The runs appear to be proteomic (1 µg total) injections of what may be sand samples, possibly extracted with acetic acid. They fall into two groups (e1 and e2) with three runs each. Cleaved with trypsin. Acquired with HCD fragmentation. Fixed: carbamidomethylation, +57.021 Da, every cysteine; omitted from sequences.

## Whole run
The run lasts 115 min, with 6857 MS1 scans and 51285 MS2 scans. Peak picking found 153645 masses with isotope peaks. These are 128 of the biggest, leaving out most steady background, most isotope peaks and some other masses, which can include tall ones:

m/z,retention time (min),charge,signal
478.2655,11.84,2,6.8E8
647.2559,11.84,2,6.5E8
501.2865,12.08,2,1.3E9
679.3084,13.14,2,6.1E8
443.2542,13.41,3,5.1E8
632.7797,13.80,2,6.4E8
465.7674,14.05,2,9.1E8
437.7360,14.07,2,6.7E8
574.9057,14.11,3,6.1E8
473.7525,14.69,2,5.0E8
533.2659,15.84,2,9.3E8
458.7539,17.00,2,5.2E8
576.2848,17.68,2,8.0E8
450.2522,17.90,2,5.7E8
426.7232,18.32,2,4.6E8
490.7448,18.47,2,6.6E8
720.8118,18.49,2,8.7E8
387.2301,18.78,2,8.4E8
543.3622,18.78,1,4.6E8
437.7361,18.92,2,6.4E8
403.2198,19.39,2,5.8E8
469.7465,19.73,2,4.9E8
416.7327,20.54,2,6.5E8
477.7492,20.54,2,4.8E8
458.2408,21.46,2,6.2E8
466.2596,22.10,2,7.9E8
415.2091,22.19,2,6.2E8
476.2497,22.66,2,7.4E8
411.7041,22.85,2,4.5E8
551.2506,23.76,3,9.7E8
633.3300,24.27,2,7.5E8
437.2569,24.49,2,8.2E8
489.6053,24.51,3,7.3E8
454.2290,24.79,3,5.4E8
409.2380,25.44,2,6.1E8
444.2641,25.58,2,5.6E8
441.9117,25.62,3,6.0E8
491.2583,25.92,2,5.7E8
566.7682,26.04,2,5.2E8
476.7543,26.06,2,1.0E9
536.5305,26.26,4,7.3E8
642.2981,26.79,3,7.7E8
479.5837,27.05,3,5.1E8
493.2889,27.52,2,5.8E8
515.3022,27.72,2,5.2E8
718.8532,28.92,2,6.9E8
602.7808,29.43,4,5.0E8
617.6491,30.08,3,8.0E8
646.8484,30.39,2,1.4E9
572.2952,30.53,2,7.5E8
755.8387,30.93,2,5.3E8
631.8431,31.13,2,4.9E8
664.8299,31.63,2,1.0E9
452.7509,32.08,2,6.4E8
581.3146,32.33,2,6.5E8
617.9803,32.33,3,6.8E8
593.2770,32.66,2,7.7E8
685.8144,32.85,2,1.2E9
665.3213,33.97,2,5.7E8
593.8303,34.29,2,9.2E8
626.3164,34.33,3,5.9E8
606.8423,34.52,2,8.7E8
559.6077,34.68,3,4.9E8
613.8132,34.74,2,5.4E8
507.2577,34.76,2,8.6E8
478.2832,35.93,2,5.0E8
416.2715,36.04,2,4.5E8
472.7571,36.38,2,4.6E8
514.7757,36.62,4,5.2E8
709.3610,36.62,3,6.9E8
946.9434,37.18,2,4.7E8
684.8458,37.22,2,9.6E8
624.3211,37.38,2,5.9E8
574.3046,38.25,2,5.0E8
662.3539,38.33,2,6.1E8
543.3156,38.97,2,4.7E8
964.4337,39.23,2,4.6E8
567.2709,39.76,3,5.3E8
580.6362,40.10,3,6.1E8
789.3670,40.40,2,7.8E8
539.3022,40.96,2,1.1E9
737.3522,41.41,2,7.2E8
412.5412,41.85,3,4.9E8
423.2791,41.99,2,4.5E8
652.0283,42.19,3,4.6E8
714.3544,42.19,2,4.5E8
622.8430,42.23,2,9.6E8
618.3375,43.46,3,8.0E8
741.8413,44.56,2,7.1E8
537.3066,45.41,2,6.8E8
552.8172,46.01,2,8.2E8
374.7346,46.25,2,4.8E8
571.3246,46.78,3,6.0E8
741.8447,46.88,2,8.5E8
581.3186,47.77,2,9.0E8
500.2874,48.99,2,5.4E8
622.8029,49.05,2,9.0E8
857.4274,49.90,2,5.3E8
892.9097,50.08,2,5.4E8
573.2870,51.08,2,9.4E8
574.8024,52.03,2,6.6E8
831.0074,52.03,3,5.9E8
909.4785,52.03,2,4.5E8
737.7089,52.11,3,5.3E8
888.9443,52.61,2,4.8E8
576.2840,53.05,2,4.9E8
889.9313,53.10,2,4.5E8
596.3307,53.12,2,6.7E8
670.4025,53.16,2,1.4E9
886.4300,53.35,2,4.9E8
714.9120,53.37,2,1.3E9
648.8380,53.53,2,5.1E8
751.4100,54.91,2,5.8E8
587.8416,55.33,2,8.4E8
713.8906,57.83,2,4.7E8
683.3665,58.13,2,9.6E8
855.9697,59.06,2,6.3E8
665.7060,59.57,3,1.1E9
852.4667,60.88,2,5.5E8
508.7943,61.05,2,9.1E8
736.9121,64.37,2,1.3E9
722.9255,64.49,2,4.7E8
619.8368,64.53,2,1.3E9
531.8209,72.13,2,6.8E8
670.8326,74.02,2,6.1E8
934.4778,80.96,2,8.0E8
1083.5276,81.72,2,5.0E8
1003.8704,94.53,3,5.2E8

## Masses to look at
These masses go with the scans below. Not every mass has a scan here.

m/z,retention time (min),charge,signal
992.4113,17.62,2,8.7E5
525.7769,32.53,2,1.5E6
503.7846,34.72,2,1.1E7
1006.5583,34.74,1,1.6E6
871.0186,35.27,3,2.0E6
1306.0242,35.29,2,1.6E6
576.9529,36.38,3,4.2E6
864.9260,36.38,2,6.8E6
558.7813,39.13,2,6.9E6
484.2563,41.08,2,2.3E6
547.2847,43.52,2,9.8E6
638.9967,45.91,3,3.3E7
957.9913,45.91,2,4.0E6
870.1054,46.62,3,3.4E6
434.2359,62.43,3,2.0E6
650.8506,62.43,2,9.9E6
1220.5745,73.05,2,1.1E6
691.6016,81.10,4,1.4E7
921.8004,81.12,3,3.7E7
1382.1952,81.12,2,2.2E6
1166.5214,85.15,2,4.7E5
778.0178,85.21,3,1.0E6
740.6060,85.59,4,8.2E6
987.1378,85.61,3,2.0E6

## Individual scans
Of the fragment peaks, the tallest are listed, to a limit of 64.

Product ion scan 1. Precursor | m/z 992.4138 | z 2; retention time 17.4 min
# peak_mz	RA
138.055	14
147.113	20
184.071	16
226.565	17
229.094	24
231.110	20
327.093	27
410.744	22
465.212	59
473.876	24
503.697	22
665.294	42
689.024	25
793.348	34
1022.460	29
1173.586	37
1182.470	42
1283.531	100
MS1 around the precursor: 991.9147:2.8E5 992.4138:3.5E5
Assignments: 147.113: y1 +K; 465.212: y4 +CSA; 665.294: y6 +AE; 793.348: y7 +Q; 1022.460: y9 +TQ; 1182.470: y10 +C; 1283.531: y11 +T; 229.094: b2 +NN; 327.093: b3-NH3
Sequence: NNDENITCTQQAECSAK with an M+1 precursor (prob. 95%)

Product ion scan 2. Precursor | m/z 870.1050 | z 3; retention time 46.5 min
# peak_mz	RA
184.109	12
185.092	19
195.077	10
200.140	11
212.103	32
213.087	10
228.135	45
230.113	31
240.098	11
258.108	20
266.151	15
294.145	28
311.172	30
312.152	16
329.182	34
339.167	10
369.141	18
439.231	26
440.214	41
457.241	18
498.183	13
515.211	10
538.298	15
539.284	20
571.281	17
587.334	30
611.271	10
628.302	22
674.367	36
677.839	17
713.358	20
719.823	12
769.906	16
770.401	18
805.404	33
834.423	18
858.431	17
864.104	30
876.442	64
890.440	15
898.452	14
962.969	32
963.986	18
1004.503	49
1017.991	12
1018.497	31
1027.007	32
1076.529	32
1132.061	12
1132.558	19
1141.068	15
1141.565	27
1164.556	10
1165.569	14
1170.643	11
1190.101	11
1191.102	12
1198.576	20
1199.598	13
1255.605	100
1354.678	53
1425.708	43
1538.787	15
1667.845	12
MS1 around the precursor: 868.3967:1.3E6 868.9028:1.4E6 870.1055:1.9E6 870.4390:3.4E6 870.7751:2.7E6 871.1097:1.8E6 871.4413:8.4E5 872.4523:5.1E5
Assignments: 587.334: y5; 674.367: y6 +S; 805.404: y7 +M; 876.442: y8 +A; 1004.503: y9 +Q; 1141.565: y10 +H; 571.281: y10++; 1198.576: y11 +G; 1255.605: y12 +G; 628.302: y12++; 1354.678: y13 +V; 677.839: y13++; 1425.708: y14 +A; 713.358: y14++; 1538.787: y15 +L; 769.906: y15++; 1667.845: y16 +E; 834.423: y16++; 898.452: y17++ +Q; 962.969: y18++ +E; 1027.007: y19++ +Q; 1076.529: y20++ +V; 1190.101: y22++ +VQ; 230.113: b2 +QT; 329.182: b3 +V; 457.241: b4 +Q; 858.431: y8-H2O; 1017.991: y19-H2O++; 1018.497: y19-NH3++; 1132.061: y21-NH3++; 212.103: b2-H2O; 213.087: b2-NH3; 311.172: b3-H2O; 312.152: b3-NH3; 439.231: b4-H2O; 440.214: b4-NH3; 538.298: b5-H2O; 539.284: b5-NH3; 864.104: precursor-H2O+++; 185.092: int. SP; 200.140: int. VQ-CO; 228.135: int. VQ; 240.098: int. QE-H2O; 258.108: int. QE; 515.211: int. QEQE; 770.401: y15++ M+1; 1132.558: y21-NH3++ M+1
Sequence: QTVQVQEQELAVGGHQAMSPIMAR (prob. 99%)

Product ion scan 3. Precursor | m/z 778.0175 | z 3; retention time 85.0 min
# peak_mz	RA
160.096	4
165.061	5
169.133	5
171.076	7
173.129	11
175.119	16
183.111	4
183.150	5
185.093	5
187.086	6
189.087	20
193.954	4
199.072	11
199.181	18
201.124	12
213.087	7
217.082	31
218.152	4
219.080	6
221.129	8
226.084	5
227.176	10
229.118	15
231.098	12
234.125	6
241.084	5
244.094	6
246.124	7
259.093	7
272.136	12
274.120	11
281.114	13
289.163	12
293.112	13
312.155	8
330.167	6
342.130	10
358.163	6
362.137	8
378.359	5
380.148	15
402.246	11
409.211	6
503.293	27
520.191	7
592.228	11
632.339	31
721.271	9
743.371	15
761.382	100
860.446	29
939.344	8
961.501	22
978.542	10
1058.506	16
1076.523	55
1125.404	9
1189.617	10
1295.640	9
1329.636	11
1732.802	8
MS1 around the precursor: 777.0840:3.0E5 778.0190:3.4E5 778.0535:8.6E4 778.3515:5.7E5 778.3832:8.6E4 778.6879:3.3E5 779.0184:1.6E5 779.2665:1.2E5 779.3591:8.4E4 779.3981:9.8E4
Assignments: 175.119: y1 +R; 289.163: y2 +N; 402.246: y3 +I; 503.293: y4 +T; 632.339: y5 +E; 761.382: y6 +E; 860.446: y7 +V; 961.501: y8 +T; 1076.523: y9 +D; 1189.617: y10 +L; 217.082: b2 +SE; 380.148: b3 +Y; 272.136: y2-NH3; 743.371: y6-H2O; 1058.506: y9-H2O; 199.072: b2-H2O; 362.137: b3-H2O; 592.228: b5-H2O; 721.271: b6-H2O; 939.344: b8-H2O; 1125.404: b9-H2O; 189.087: a2; 173.129: int. TV-CO; 183.111: int. TV-H2O; 201.124: int. TV; 213.087: int. ET-H2O; 219.080: int. MS; 229.118: int. LD; 231.098: int. ET; 241.084: int. EE-H2O; 246.124: int. SW-CO; 259.093: int. EE; 274.120: int. SW; 293.112: int. EY; 312.155: int. LDT-H2O; 330.167: int. LDT; 358.163: int. VEE
Sequence: SEYETEMSWLDTVEETINR (prob. 99%)

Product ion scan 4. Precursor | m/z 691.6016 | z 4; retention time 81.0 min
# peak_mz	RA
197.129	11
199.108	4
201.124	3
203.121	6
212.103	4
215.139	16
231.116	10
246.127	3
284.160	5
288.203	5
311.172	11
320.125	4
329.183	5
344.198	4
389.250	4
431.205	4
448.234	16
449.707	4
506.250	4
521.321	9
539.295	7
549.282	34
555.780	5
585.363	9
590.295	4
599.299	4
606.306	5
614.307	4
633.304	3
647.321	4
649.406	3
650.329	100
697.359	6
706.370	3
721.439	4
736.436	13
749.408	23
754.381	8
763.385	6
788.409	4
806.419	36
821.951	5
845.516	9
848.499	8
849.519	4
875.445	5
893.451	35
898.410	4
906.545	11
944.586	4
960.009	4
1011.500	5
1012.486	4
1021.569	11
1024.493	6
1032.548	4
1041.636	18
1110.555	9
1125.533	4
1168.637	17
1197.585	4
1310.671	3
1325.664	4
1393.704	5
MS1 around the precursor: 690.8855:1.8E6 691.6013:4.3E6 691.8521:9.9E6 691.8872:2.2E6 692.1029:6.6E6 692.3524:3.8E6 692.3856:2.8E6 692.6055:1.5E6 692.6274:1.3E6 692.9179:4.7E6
Assignments: 288.203: y2 +LR; 448.234: y3 +C; 549.282: y4 +T; 650.329: y5 +T; 806.419: y7 +GV; 893.451: y8 +S; 1024.493: y9 +M; 1125.533: y10 +T; 1325.664: y12 +SL; 215.139: b2 +LT; 329.183: b3 +N; 763.385: b14++; 431.205: y3-NH3; 633.304: y5-NH3; 788.409: y7-H2O; 875.445: y8-H2O; 1110.555: y20-NH3++; 197.129: b2-H2O; 311.172: b3-H2O; 754.381: b14-H2O++; 199.108: int. PT; 201.124: int. SL; 212.103: int. NP; 320.125: int. TMS
Sequence: LTNPTYGDLNHLVSLTMSGVTTCLR (prob. 99%)
Further peaks fit a co-eluting peptide: TLFDGLSFITIR [z=2] - 389.250: y3; 649.406: y5; 736.436: y6; 849.519: y7; 906.545: y8; 1021.569: y9; 1168.637: y10

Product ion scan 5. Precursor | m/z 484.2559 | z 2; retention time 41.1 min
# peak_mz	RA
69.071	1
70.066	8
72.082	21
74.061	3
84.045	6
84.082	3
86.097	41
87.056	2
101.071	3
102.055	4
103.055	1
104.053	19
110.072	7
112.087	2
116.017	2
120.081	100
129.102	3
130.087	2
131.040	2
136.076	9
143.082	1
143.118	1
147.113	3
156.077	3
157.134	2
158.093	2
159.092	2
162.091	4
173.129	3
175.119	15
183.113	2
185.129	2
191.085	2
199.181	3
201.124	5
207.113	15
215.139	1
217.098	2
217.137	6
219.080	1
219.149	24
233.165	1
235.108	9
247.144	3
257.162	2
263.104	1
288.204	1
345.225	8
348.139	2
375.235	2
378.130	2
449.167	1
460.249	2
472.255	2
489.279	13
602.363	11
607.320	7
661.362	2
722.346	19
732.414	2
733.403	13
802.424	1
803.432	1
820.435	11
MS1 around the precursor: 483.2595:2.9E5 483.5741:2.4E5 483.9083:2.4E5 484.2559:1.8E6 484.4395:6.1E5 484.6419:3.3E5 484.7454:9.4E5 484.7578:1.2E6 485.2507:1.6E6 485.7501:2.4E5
Assignments: 175.119: y1 +R; 288.204: y2 +L; 375.235: y3 +S; 489.279: y4 +N; 602.363: y5 +I; 733.403: y6 +M; 820.435: y7 +S; 235.108: b2 +FS; 158.093: y1-NH3; 472.255: y4-NH3; 802.424: y7-H2O; 217.098: b2-H2O; 348.139: b3-H2O; 207.113: a2; 173.129: int. SL-CO; 183.113: int. SL-H2O; 191.085: int. SM-CO; 201.124: int. SL; 219.080: int. SM; 86.097: L/I immonium; 87.056: N immonium; 104.053: M immonium; 112.087: R-NH3 immonium; 120.081: F immonium
Sequence: FSMINSLR (prob. 99%)

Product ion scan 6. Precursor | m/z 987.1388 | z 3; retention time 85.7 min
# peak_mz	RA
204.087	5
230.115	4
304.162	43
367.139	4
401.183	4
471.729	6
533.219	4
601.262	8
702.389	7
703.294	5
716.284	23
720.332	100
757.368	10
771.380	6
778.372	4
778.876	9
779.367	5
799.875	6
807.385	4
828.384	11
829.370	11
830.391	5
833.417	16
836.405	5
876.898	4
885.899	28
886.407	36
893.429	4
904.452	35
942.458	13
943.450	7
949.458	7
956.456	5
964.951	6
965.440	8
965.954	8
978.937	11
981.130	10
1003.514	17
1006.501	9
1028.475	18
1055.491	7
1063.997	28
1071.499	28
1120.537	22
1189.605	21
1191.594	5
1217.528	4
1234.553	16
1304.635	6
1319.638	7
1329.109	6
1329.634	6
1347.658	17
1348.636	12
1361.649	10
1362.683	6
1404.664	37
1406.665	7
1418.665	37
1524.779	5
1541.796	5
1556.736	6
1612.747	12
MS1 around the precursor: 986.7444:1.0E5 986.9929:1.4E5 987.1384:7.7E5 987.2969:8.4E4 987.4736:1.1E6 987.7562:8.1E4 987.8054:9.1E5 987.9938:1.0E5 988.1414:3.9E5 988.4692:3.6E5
Assignments: 304.162: y2 +ER; 720.332: y6; 833.417: y7 +I; 904.452: y8 +A; 1003.514: y9 +V; 1189.605: y10 +W; 1304.635: y11 +D; 1361.649: y12 +G; 1418.665: y13 +G; 778.372: y14++ +H; 1612.747: y15 +G; 401.183: b3 +DRE; 601.262: b5 +AE; 716.284: b6 +D; 829.370: b7 +L; 942.458: b8 +L; 471.729: b8++; 1071.499: b9 +E; 1234.553: b10 +Y; 1347.658: b11 +L; 1404.664: b12 +G; 771.380: b13++ +H; 799.875: b14++ +G; 828.384: b15++ +G; 885.899: b16++ +D; 978.937: b17++ +W; 1028.475: b18++ +V; 1063.997: b19++ +A; 1120.537: b20++ +I; 703.294: y6-NH3; 1217.528: b10-NH3; 1329.634: b11-H2O; 876.898: b16-H2O++; 1055.491: b19-NH3++; 1319.638: b24-H2O++; 981.130: precursor-H2O+++; 367.139: int. HGGD; 886.407: b16++ M+1
Sequence: DREAEDLLEYLGHGGDWVAIPFGDER (prob. 99%)

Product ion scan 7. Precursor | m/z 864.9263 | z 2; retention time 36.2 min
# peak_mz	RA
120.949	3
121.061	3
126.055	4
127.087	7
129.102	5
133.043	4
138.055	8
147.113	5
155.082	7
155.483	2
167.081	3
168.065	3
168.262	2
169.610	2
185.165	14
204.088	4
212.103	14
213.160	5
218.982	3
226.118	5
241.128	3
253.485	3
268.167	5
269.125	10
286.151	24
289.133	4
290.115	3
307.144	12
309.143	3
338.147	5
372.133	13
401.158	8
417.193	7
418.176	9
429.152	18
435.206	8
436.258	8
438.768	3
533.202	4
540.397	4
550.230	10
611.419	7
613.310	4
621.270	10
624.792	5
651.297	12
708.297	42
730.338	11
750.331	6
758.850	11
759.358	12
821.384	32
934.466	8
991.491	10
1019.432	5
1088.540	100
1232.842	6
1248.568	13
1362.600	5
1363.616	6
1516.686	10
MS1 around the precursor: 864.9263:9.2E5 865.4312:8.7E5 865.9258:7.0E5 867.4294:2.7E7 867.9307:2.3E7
Assignments: 147.113: y1 +K; 307.144: y2 +C; 435.206: y3 +Q; 550.230: y4 +D; 621.270: y5 +A; 708.297: y6 +S; 821.384: y7 +I; 934.466: y8 +I; 991.491: y9 +G; 1088.540: y10 +P; 1248.568: y11 +C; 624.792: y11++; 1362.600: y12 +N; 730.338: y13++ +P; 1516.686: y14 +G; 758.850: y14++; 213.160: b2 +LV; 129.102: y1-H2O; 289.133: y2-H2O; 290.115: y2-NH3; 417.193: y3-H2O; 418.176: y3-NH3; 533.202: y4-NH3; 750.331: y14-NH3++; 185.165: a2; 127.087: int. GP-CO; 155.082: int. GP; 212.103: int. PN; 268.167: int. PGI; 269.125: int. GPN; 372.133: int. PNC; 429.152: int. GPNC; 133.043: C(cam) immonium; 759.358: y14++ M+1
Sequence: LVGPNCPGIISADQCK (prob. 99%)

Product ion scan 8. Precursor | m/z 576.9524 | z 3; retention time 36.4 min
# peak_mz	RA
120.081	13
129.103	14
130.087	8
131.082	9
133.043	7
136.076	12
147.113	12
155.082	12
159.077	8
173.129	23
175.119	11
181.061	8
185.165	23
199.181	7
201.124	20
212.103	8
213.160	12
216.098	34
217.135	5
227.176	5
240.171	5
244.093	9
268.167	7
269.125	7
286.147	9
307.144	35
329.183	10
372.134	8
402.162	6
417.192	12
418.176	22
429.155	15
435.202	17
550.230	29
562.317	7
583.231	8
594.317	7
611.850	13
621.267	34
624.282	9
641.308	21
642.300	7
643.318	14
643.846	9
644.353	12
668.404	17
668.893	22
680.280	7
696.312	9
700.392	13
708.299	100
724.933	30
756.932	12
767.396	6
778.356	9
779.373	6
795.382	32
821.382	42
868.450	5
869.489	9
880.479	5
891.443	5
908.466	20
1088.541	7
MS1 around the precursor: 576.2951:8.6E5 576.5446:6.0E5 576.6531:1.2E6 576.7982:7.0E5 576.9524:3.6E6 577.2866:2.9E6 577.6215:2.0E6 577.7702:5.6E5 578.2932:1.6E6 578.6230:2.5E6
The same neutral mass as scan 7, at another charge and at about the same time. Recurring here: that scan's y1, y2, y3, y4, y5, y6, y7 and y10.
Assignments: 147.113: y1 +K; 307.144: y2 +C; 435.202: y3 +Q; 550.230: y4 +D; 621.267: y5 +A; 708.299: y6 +S; 821.382: y7 +I; 1088.541: y10 +PGI; 213.160: b2 +LV; 641.308: b6; 795.382: b8 +PG; 908.466: b9 +I; 129.103: y1-H2O; 130.087: y1-NH3; 417.192: y3-H2O; 418.176: y3-NH3; 624.282: b6-NH3; 778.356: b8-NH3; 891.443: b9-NH3; 185.165: a2; 131.082: int. SA-CO; 155.082: int. GP; 159.077: int. SA; 173.129: int. IS-CO; 199.181: int. II-CO; 201.124: int. IS; 212.103: int. PN; 216.098: int. DQ-CO; 227.176: int. II; 244.093: int. DQ; 268.167: int. PGI; 269.125: int. GPN; 372.134: int. PNC; 402.162: int. SADQ; 429.155: int. GPNC; 133.043: C(cam) immonium
Sequence: LVGPNCPGIISADQCK (prob. 99%)

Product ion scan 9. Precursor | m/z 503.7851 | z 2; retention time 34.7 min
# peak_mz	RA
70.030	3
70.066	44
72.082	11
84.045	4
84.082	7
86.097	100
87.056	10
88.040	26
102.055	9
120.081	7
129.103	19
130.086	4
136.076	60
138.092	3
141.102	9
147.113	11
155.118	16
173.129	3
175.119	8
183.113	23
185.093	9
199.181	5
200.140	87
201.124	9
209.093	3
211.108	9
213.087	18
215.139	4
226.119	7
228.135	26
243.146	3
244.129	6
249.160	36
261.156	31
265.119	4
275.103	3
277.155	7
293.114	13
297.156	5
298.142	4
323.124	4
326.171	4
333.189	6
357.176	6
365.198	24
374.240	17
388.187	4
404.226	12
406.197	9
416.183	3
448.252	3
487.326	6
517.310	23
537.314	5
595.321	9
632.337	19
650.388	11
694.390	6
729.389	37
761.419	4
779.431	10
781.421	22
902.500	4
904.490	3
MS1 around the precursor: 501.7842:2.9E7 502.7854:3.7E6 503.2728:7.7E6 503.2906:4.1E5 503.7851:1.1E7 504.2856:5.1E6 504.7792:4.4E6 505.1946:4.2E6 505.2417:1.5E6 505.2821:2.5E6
Assignments: 147.113: y1 +K; 261.156: y2 +N; 374.240: y3 +I; 487.326: y4 +I; 650.388: y5 +Y; 779.431: y6 +E; 228.135: b2 +NL; 357.176: b3 +E; 129.103: y1-H2O; 130.086: y1-NH3; 243.146: y2-H2O; 244.129: y2-NH3; 761.419: y6-H2O; 211.108: b2-NH3; 729.389: b6-NH3; 87.056: a1; 200.140: a2; 249.160: int. YI-CO; 265.119: int. EY-CO; 275.103: int. EY-H2O; 277.155: int. YI; 293.114: int. EY; 388.187: int. LEY-H2O; 406.197: int. LEY; 84.045: E-H2O immonium; 84.082: K-NH3 immonium; 86.097: L/I immonium; 102.055: E immonium; 136.076: Y immonium
Sequence: NLEYIINK (prob. 99%)
Further peaks fit a co-eluting peptide: NLSVFTTAR [z=2] - 175.119: y1; 448.252: y4; 595.321: y5; 694.390: y6; 781.421: y7

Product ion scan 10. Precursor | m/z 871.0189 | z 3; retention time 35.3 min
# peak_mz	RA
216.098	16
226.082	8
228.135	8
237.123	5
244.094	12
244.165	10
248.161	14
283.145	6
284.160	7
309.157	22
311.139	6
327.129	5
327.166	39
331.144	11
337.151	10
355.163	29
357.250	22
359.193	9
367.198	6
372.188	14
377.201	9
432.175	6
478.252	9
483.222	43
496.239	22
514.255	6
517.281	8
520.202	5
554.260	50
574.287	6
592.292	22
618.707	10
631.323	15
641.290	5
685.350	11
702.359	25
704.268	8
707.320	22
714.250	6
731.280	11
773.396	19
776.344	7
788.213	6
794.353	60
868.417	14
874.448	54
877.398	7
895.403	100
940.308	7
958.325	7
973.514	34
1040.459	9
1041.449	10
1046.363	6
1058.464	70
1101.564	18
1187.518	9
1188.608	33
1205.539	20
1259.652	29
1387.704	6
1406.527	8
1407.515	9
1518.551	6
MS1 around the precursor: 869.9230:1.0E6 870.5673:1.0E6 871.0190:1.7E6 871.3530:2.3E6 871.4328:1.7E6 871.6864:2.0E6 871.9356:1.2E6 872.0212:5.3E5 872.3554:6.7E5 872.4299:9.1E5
Assignments: 248.161: y2 +TK; 377.201: y3 +E; 478.252: y4 +T; 592.292: y5 +N; 707.320: y6 +D; 794.353: y7 +S; 895.403: y8 +T; 1058.464: y9 +Y; 1205.539: y10 +F; 331.144: b3 +GLC; 731.280: b7; 1406.527: b13; 359.193: y3-H2O; 574.287: y5-H2O; 776.344: y7-H2O; 877.398: y8-H2O; 1040.459: y9-H2O; 1041.449: y9-NH3; 1187.518: y10-H2O; 714.250: b7-NH3; 958.325: b9-NH3; 432.175: int. ESTN
Sequence: GLCGNNDDESTNEFYTSDNTETK (prob. 99%)

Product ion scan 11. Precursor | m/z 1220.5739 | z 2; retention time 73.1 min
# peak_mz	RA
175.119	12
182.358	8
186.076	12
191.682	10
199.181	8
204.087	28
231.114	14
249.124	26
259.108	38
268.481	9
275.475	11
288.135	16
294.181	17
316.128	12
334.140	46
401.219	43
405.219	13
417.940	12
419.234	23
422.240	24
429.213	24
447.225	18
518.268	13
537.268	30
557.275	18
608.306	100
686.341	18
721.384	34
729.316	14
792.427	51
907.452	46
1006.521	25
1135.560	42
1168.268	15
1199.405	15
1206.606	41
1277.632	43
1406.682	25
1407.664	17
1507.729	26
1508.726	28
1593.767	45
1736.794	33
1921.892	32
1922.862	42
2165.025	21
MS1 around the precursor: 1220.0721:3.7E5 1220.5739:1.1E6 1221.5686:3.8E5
Assignments: 294.181: y2 +FK; 422.240: y3 +Q; 537.268: y4 +D; 608.306: y5 +A; 721.384: y6 +I; 792.427: y7 +A; 907.452: y8 +D; 1006.521: y9 +V; 1135.560: y10 +E; 1206.606: y11 +A; 1277.632: y12 +A; 1406.682: y13 +E; 1507.729: y14 +T; 1736.794: y16 +ND; 1921.892: y18 +GQ; 334.140: b3 +EFG; 447.225: b4 +I; 518.268: b5 +A; 405.219: y3-NH3; 259.108: b2-H2O; 316.128: b3-H2O; 429.213: b4-H2O; 557.275: b6-H2O; 249.124: a2; 1508.726: y14 M+1
Sequence: EFGIAGQNDTEAAEVDAIADQFK with an M+1 precursor (prob. 95%)

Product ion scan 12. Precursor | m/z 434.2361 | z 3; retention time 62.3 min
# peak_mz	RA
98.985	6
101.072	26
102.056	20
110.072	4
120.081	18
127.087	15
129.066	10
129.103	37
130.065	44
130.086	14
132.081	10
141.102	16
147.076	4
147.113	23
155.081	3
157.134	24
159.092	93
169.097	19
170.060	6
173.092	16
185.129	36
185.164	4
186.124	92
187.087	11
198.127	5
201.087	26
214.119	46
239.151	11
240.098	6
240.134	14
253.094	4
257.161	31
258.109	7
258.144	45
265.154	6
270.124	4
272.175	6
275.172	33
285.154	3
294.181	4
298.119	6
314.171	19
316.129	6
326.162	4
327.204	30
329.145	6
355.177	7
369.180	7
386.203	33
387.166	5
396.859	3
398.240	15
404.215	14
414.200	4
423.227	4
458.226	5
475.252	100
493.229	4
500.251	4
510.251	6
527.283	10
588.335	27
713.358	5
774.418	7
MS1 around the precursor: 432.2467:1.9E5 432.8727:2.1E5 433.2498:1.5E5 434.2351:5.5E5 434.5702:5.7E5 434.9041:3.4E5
Assignments: 147.113: y1 +K; 275.172: y2 +Q; 404.215: y3 +E; 475.252: y4 +A; 588.335: y5 +L; 774.418: y6 +W; 214.119: b2 +NV; 327.204: b3 +L; 398.240: b4 +A; 527.283: b5 +E; 713.358: b6 +W; 129.103: y1-H2O; 130.086: y1-NH3; 257.161: y2-H2O; 258.144: y2-NH3; 386.203: y3-H2O; 458.226: y4-NH3; 510.251: b5-NH3; 186.124: a2; 157.134: int. LA-CO; 173.092: int. AE-CO; 185.129: int. LA; 201.087: int. AE; 240.098: int. EQ-H2O; 258.109: int. EQ; 298.119: int. EW-H2O; 314.171: int. LAE; 316.129: int. EW; 329.145: int. AEQ; 387.166: int. AEW; 500.251: int. LAEW; 101.072: Q immonium; 102.056: E immonium; 159.092: W immonium
Sequence: NVLAEWLAEQK (prob. 99%)

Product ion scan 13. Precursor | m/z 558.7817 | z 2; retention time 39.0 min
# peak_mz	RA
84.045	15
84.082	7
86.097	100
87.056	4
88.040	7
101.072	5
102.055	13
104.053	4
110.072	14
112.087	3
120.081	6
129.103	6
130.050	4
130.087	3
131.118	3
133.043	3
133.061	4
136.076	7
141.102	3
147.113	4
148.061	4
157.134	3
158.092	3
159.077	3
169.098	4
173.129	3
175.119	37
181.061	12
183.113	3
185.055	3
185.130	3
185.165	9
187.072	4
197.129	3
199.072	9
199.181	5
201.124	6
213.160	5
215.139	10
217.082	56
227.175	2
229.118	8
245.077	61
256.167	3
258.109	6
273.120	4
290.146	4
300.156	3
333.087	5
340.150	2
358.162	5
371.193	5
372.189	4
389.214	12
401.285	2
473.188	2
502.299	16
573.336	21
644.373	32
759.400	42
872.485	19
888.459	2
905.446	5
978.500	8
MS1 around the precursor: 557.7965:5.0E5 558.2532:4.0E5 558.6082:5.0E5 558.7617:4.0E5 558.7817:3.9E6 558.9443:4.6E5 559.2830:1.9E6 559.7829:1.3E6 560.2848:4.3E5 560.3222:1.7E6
Assignments: 175.119: y1 +R; 290.146: y2 +D; 389.214: y3 +V; 502.299: y4 +I; 573.336: y5 +A; 644.373: y6 +A; 759.400: y7 +D; 872.485: y8 +L; 245.077: b2 +DE; 358.162: b3 +L; 473.188: b4 +D; 158.092: y1-NH3; 273.120: y2-NH3; 372.189: y3-NH3; 340.150: b3-H2O; 88.040: a1; 217.082: a2; 157.134: int. AI-CO; 159.077: int. DA-CO; 185.130: int. AI; 185.165: int. IV-CO; 187.072: int. DA; 201.124: int. LD-CO; 213.160: int. IV; 229.118: int. LD; 256.167: int. AAI; 258.109: int. DAA; 300.156: int. LDA; 371.193: int. LDAA; 84.045: E-H2O immonium; 86.097: L/I immonium; 102.055: E immonium; 112.087: R-NH3 immonium
Sequence: DELDAAIVDR (prob. 99%)

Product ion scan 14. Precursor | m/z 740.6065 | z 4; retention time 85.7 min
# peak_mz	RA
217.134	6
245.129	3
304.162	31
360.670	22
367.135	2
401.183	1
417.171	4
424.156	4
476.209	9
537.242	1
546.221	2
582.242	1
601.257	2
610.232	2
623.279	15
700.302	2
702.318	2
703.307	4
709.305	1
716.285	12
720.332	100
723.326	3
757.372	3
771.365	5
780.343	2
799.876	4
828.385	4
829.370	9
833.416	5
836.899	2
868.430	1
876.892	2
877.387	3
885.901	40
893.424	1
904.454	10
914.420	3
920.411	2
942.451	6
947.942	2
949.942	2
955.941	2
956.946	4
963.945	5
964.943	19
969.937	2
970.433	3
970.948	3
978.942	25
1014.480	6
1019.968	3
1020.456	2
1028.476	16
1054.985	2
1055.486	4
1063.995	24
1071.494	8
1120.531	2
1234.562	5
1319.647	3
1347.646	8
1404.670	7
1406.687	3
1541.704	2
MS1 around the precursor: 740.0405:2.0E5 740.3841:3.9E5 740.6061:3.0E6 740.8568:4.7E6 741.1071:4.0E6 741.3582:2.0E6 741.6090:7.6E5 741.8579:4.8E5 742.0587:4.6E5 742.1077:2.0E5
Same neutral mass as scan 6, at another charge and at about the same time. The peaks in common include scan 6's b17++, b18++, b19++, b20++, y2, y6, y7 and y8.
Assignments: 304.162: y2 +ER; 476.209: y4 +GD; 623.279: y5 +F; 720.332: y6 +P; 360.670: y6++; 833.416: y7 +I; 904.454: y8 +A; 401.183: b3 +DRE; 601.257: b5 +AE; 716.285: b6 +D; 829.370: b7 +L; 942.451: b8 +L; 1071.494: b9 +E; 1234.562: b10 +Y; 1347.646: b11 +L; 1404.670: b12 +G; 771.365: b13++ +H; 799.876: b14++ +G; 828.385: b15++ +G; 885.901: b16++ +D; 978.942: b17++ +W; 1028.476: b18++ +V; 1063.995: b19++ +A; 1120.531: b20++ +I; 702.318: y6-H2O; 703.307: y6-NH3; 876.892: b16-H2O++; 877.387: b16-NH3++; 969.937: b17-H2O++; 970.433: b17-NH3++; 1019.968: b18-NH3++; 1054.985: b19-H2O++; 1055.486: b19-NH3++; 1319.647: a11; 217.134: int. PF-CO; 245.129: int. PF; 367.135: int. HGGD; 546.221: int. PFGDE
Sequence: DREAEDLLEYLGHGGDWVAIPFGDER (prob. 99%)

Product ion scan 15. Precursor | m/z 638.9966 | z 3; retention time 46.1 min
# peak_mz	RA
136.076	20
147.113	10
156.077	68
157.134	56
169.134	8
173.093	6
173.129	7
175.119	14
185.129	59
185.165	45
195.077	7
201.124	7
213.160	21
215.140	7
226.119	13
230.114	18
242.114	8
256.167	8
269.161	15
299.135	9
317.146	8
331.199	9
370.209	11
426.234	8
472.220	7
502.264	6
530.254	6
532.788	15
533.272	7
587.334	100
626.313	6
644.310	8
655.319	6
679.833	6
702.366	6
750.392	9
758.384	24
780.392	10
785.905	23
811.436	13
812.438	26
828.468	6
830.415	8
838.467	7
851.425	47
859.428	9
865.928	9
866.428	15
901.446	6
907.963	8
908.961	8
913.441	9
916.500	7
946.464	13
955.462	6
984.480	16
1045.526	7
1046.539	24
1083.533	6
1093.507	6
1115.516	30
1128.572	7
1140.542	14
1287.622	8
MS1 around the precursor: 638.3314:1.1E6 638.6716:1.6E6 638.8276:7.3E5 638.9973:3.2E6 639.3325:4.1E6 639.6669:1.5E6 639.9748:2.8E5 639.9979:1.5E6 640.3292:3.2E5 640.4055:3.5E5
Assignments: 156.077: y1 +H; 269.161: y2 +L; 370.209: y3 +T; 533.272: y4 +Y; 758.384: y6 +PQ; 859.428: y7 +T; 946.464: y8 +S; 1083.533: y9 +H; 1140.542: y10 +G; 1287.622: y11 +F; 644.310: y11++; 679.833: y12++ +A; 830.415: y15++ +TSL; 865.928: y16++ +A; 901.446: y17++ +A; 185.129: b2 +LA; 256.167: b3 +A; 426.234: b5-H2O; 157.134: a2; 136.076: Y immonium; 866.428: y16++ M+1
Sequence: LAATSLAFGHSTPQYTLH (prob. 99%)

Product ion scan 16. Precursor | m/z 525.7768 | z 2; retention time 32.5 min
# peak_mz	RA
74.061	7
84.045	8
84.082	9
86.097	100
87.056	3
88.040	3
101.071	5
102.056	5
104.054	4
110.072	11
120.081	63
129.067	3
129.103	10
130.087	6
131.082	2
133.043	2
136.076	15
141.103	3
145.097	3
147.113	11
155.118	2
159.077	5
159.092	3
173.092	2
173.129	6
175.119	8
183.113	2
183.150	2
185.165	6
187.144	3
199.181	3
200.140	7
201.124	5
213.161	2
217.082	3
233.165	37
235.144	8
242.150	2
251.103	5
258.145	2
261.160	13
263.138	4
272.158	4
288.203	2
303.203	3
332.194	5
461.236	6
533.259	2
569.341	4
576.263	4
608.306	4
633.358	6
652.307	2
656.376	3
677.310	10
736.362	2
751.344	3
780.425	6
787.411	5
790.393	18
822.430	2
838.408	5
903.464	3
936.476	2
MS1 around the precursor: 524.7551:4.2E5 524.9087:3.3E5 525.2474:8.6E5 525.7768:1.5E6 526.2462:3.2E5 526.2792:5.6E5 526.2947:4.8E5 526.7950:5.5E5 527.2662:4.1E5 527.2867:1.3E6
Assignments: 147.113: y1 +K; 332.194: y3 +GQ; 461.236: y4 +E; 576.263: y5 +D; 677.310: y6 +T; 790.393: y7 +L; 261.160: b2 +FL; 129.103: y1-H2O; 130.087: y1-NH3; 258.145: y2-NH3; 233.165: a2; 217.082: int. TD; 74.061: T immonium; 84.045: E-H2O immonium; 84.082: K-NH3 immonium; 86.097: L/I immonium; 88.040: D immonium; 101.071: Q immonium; 102.056: E immonium; 120.081: F immonium
Sequence: FLLTDEGQK (prob. 99%)

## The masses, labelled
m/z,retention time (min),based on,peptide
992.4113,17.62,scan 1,NNDENITCTQQAECSAK with an M+1 precursor
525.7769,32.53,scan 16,FLLTDEGQK
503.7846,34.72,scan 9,NLEYIINK
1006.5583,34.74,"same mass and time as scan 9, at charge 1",NLEYIINK
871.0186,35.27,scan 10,GLCGNNDDESTNEFYTSDNTETK
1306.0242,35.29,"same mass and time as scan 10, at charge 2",GLCGNNDDESTNEFYTSDNTETK
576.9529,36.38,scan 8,LVGPNCPGIISADQCK
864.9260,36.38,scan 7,LVGPNCPGIISADQCK
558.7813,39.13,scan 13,DELDAAIVDR
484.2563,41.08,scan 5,FSMINSLR
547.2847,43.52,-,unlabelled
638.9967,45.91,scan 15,LAATSLAFGHSTPQYTLH
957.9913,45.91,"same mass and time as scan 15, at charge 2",LAATSLAFGHSTPQYTLH
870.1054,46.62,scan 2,QTVQVQEQELAVGGHQAMSPIMAR
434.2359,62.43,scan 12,NVLAEWLAEQK
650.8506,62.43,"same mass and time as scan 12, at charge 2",NVLAEWLAEQK
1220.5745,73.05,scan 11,EFGIAGQNDTEAAEVDAIADQFK with an M+1 precursor
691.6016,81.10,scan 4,LTNPTYGDLNHLVSLTMSGVTTCLR
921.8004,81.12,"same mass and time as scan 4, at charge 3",LTNPTYGDLNHLVSLTMSGVTTCLR
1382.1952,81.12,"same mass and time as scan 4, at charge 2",LTNPTYGDLNHLVSLTMSGVTTCLR
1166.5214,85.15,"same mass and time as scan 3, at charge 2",SEYETEMSWLDTVEETINR
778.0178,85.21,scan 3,SEYETEMSWLDTVEETINR
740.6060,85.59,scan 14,DREAEDLLEYLGHGGDWVAIPFGDER
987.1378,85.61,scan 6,DREAEDLLEYLGHGGDWVAIPFGDER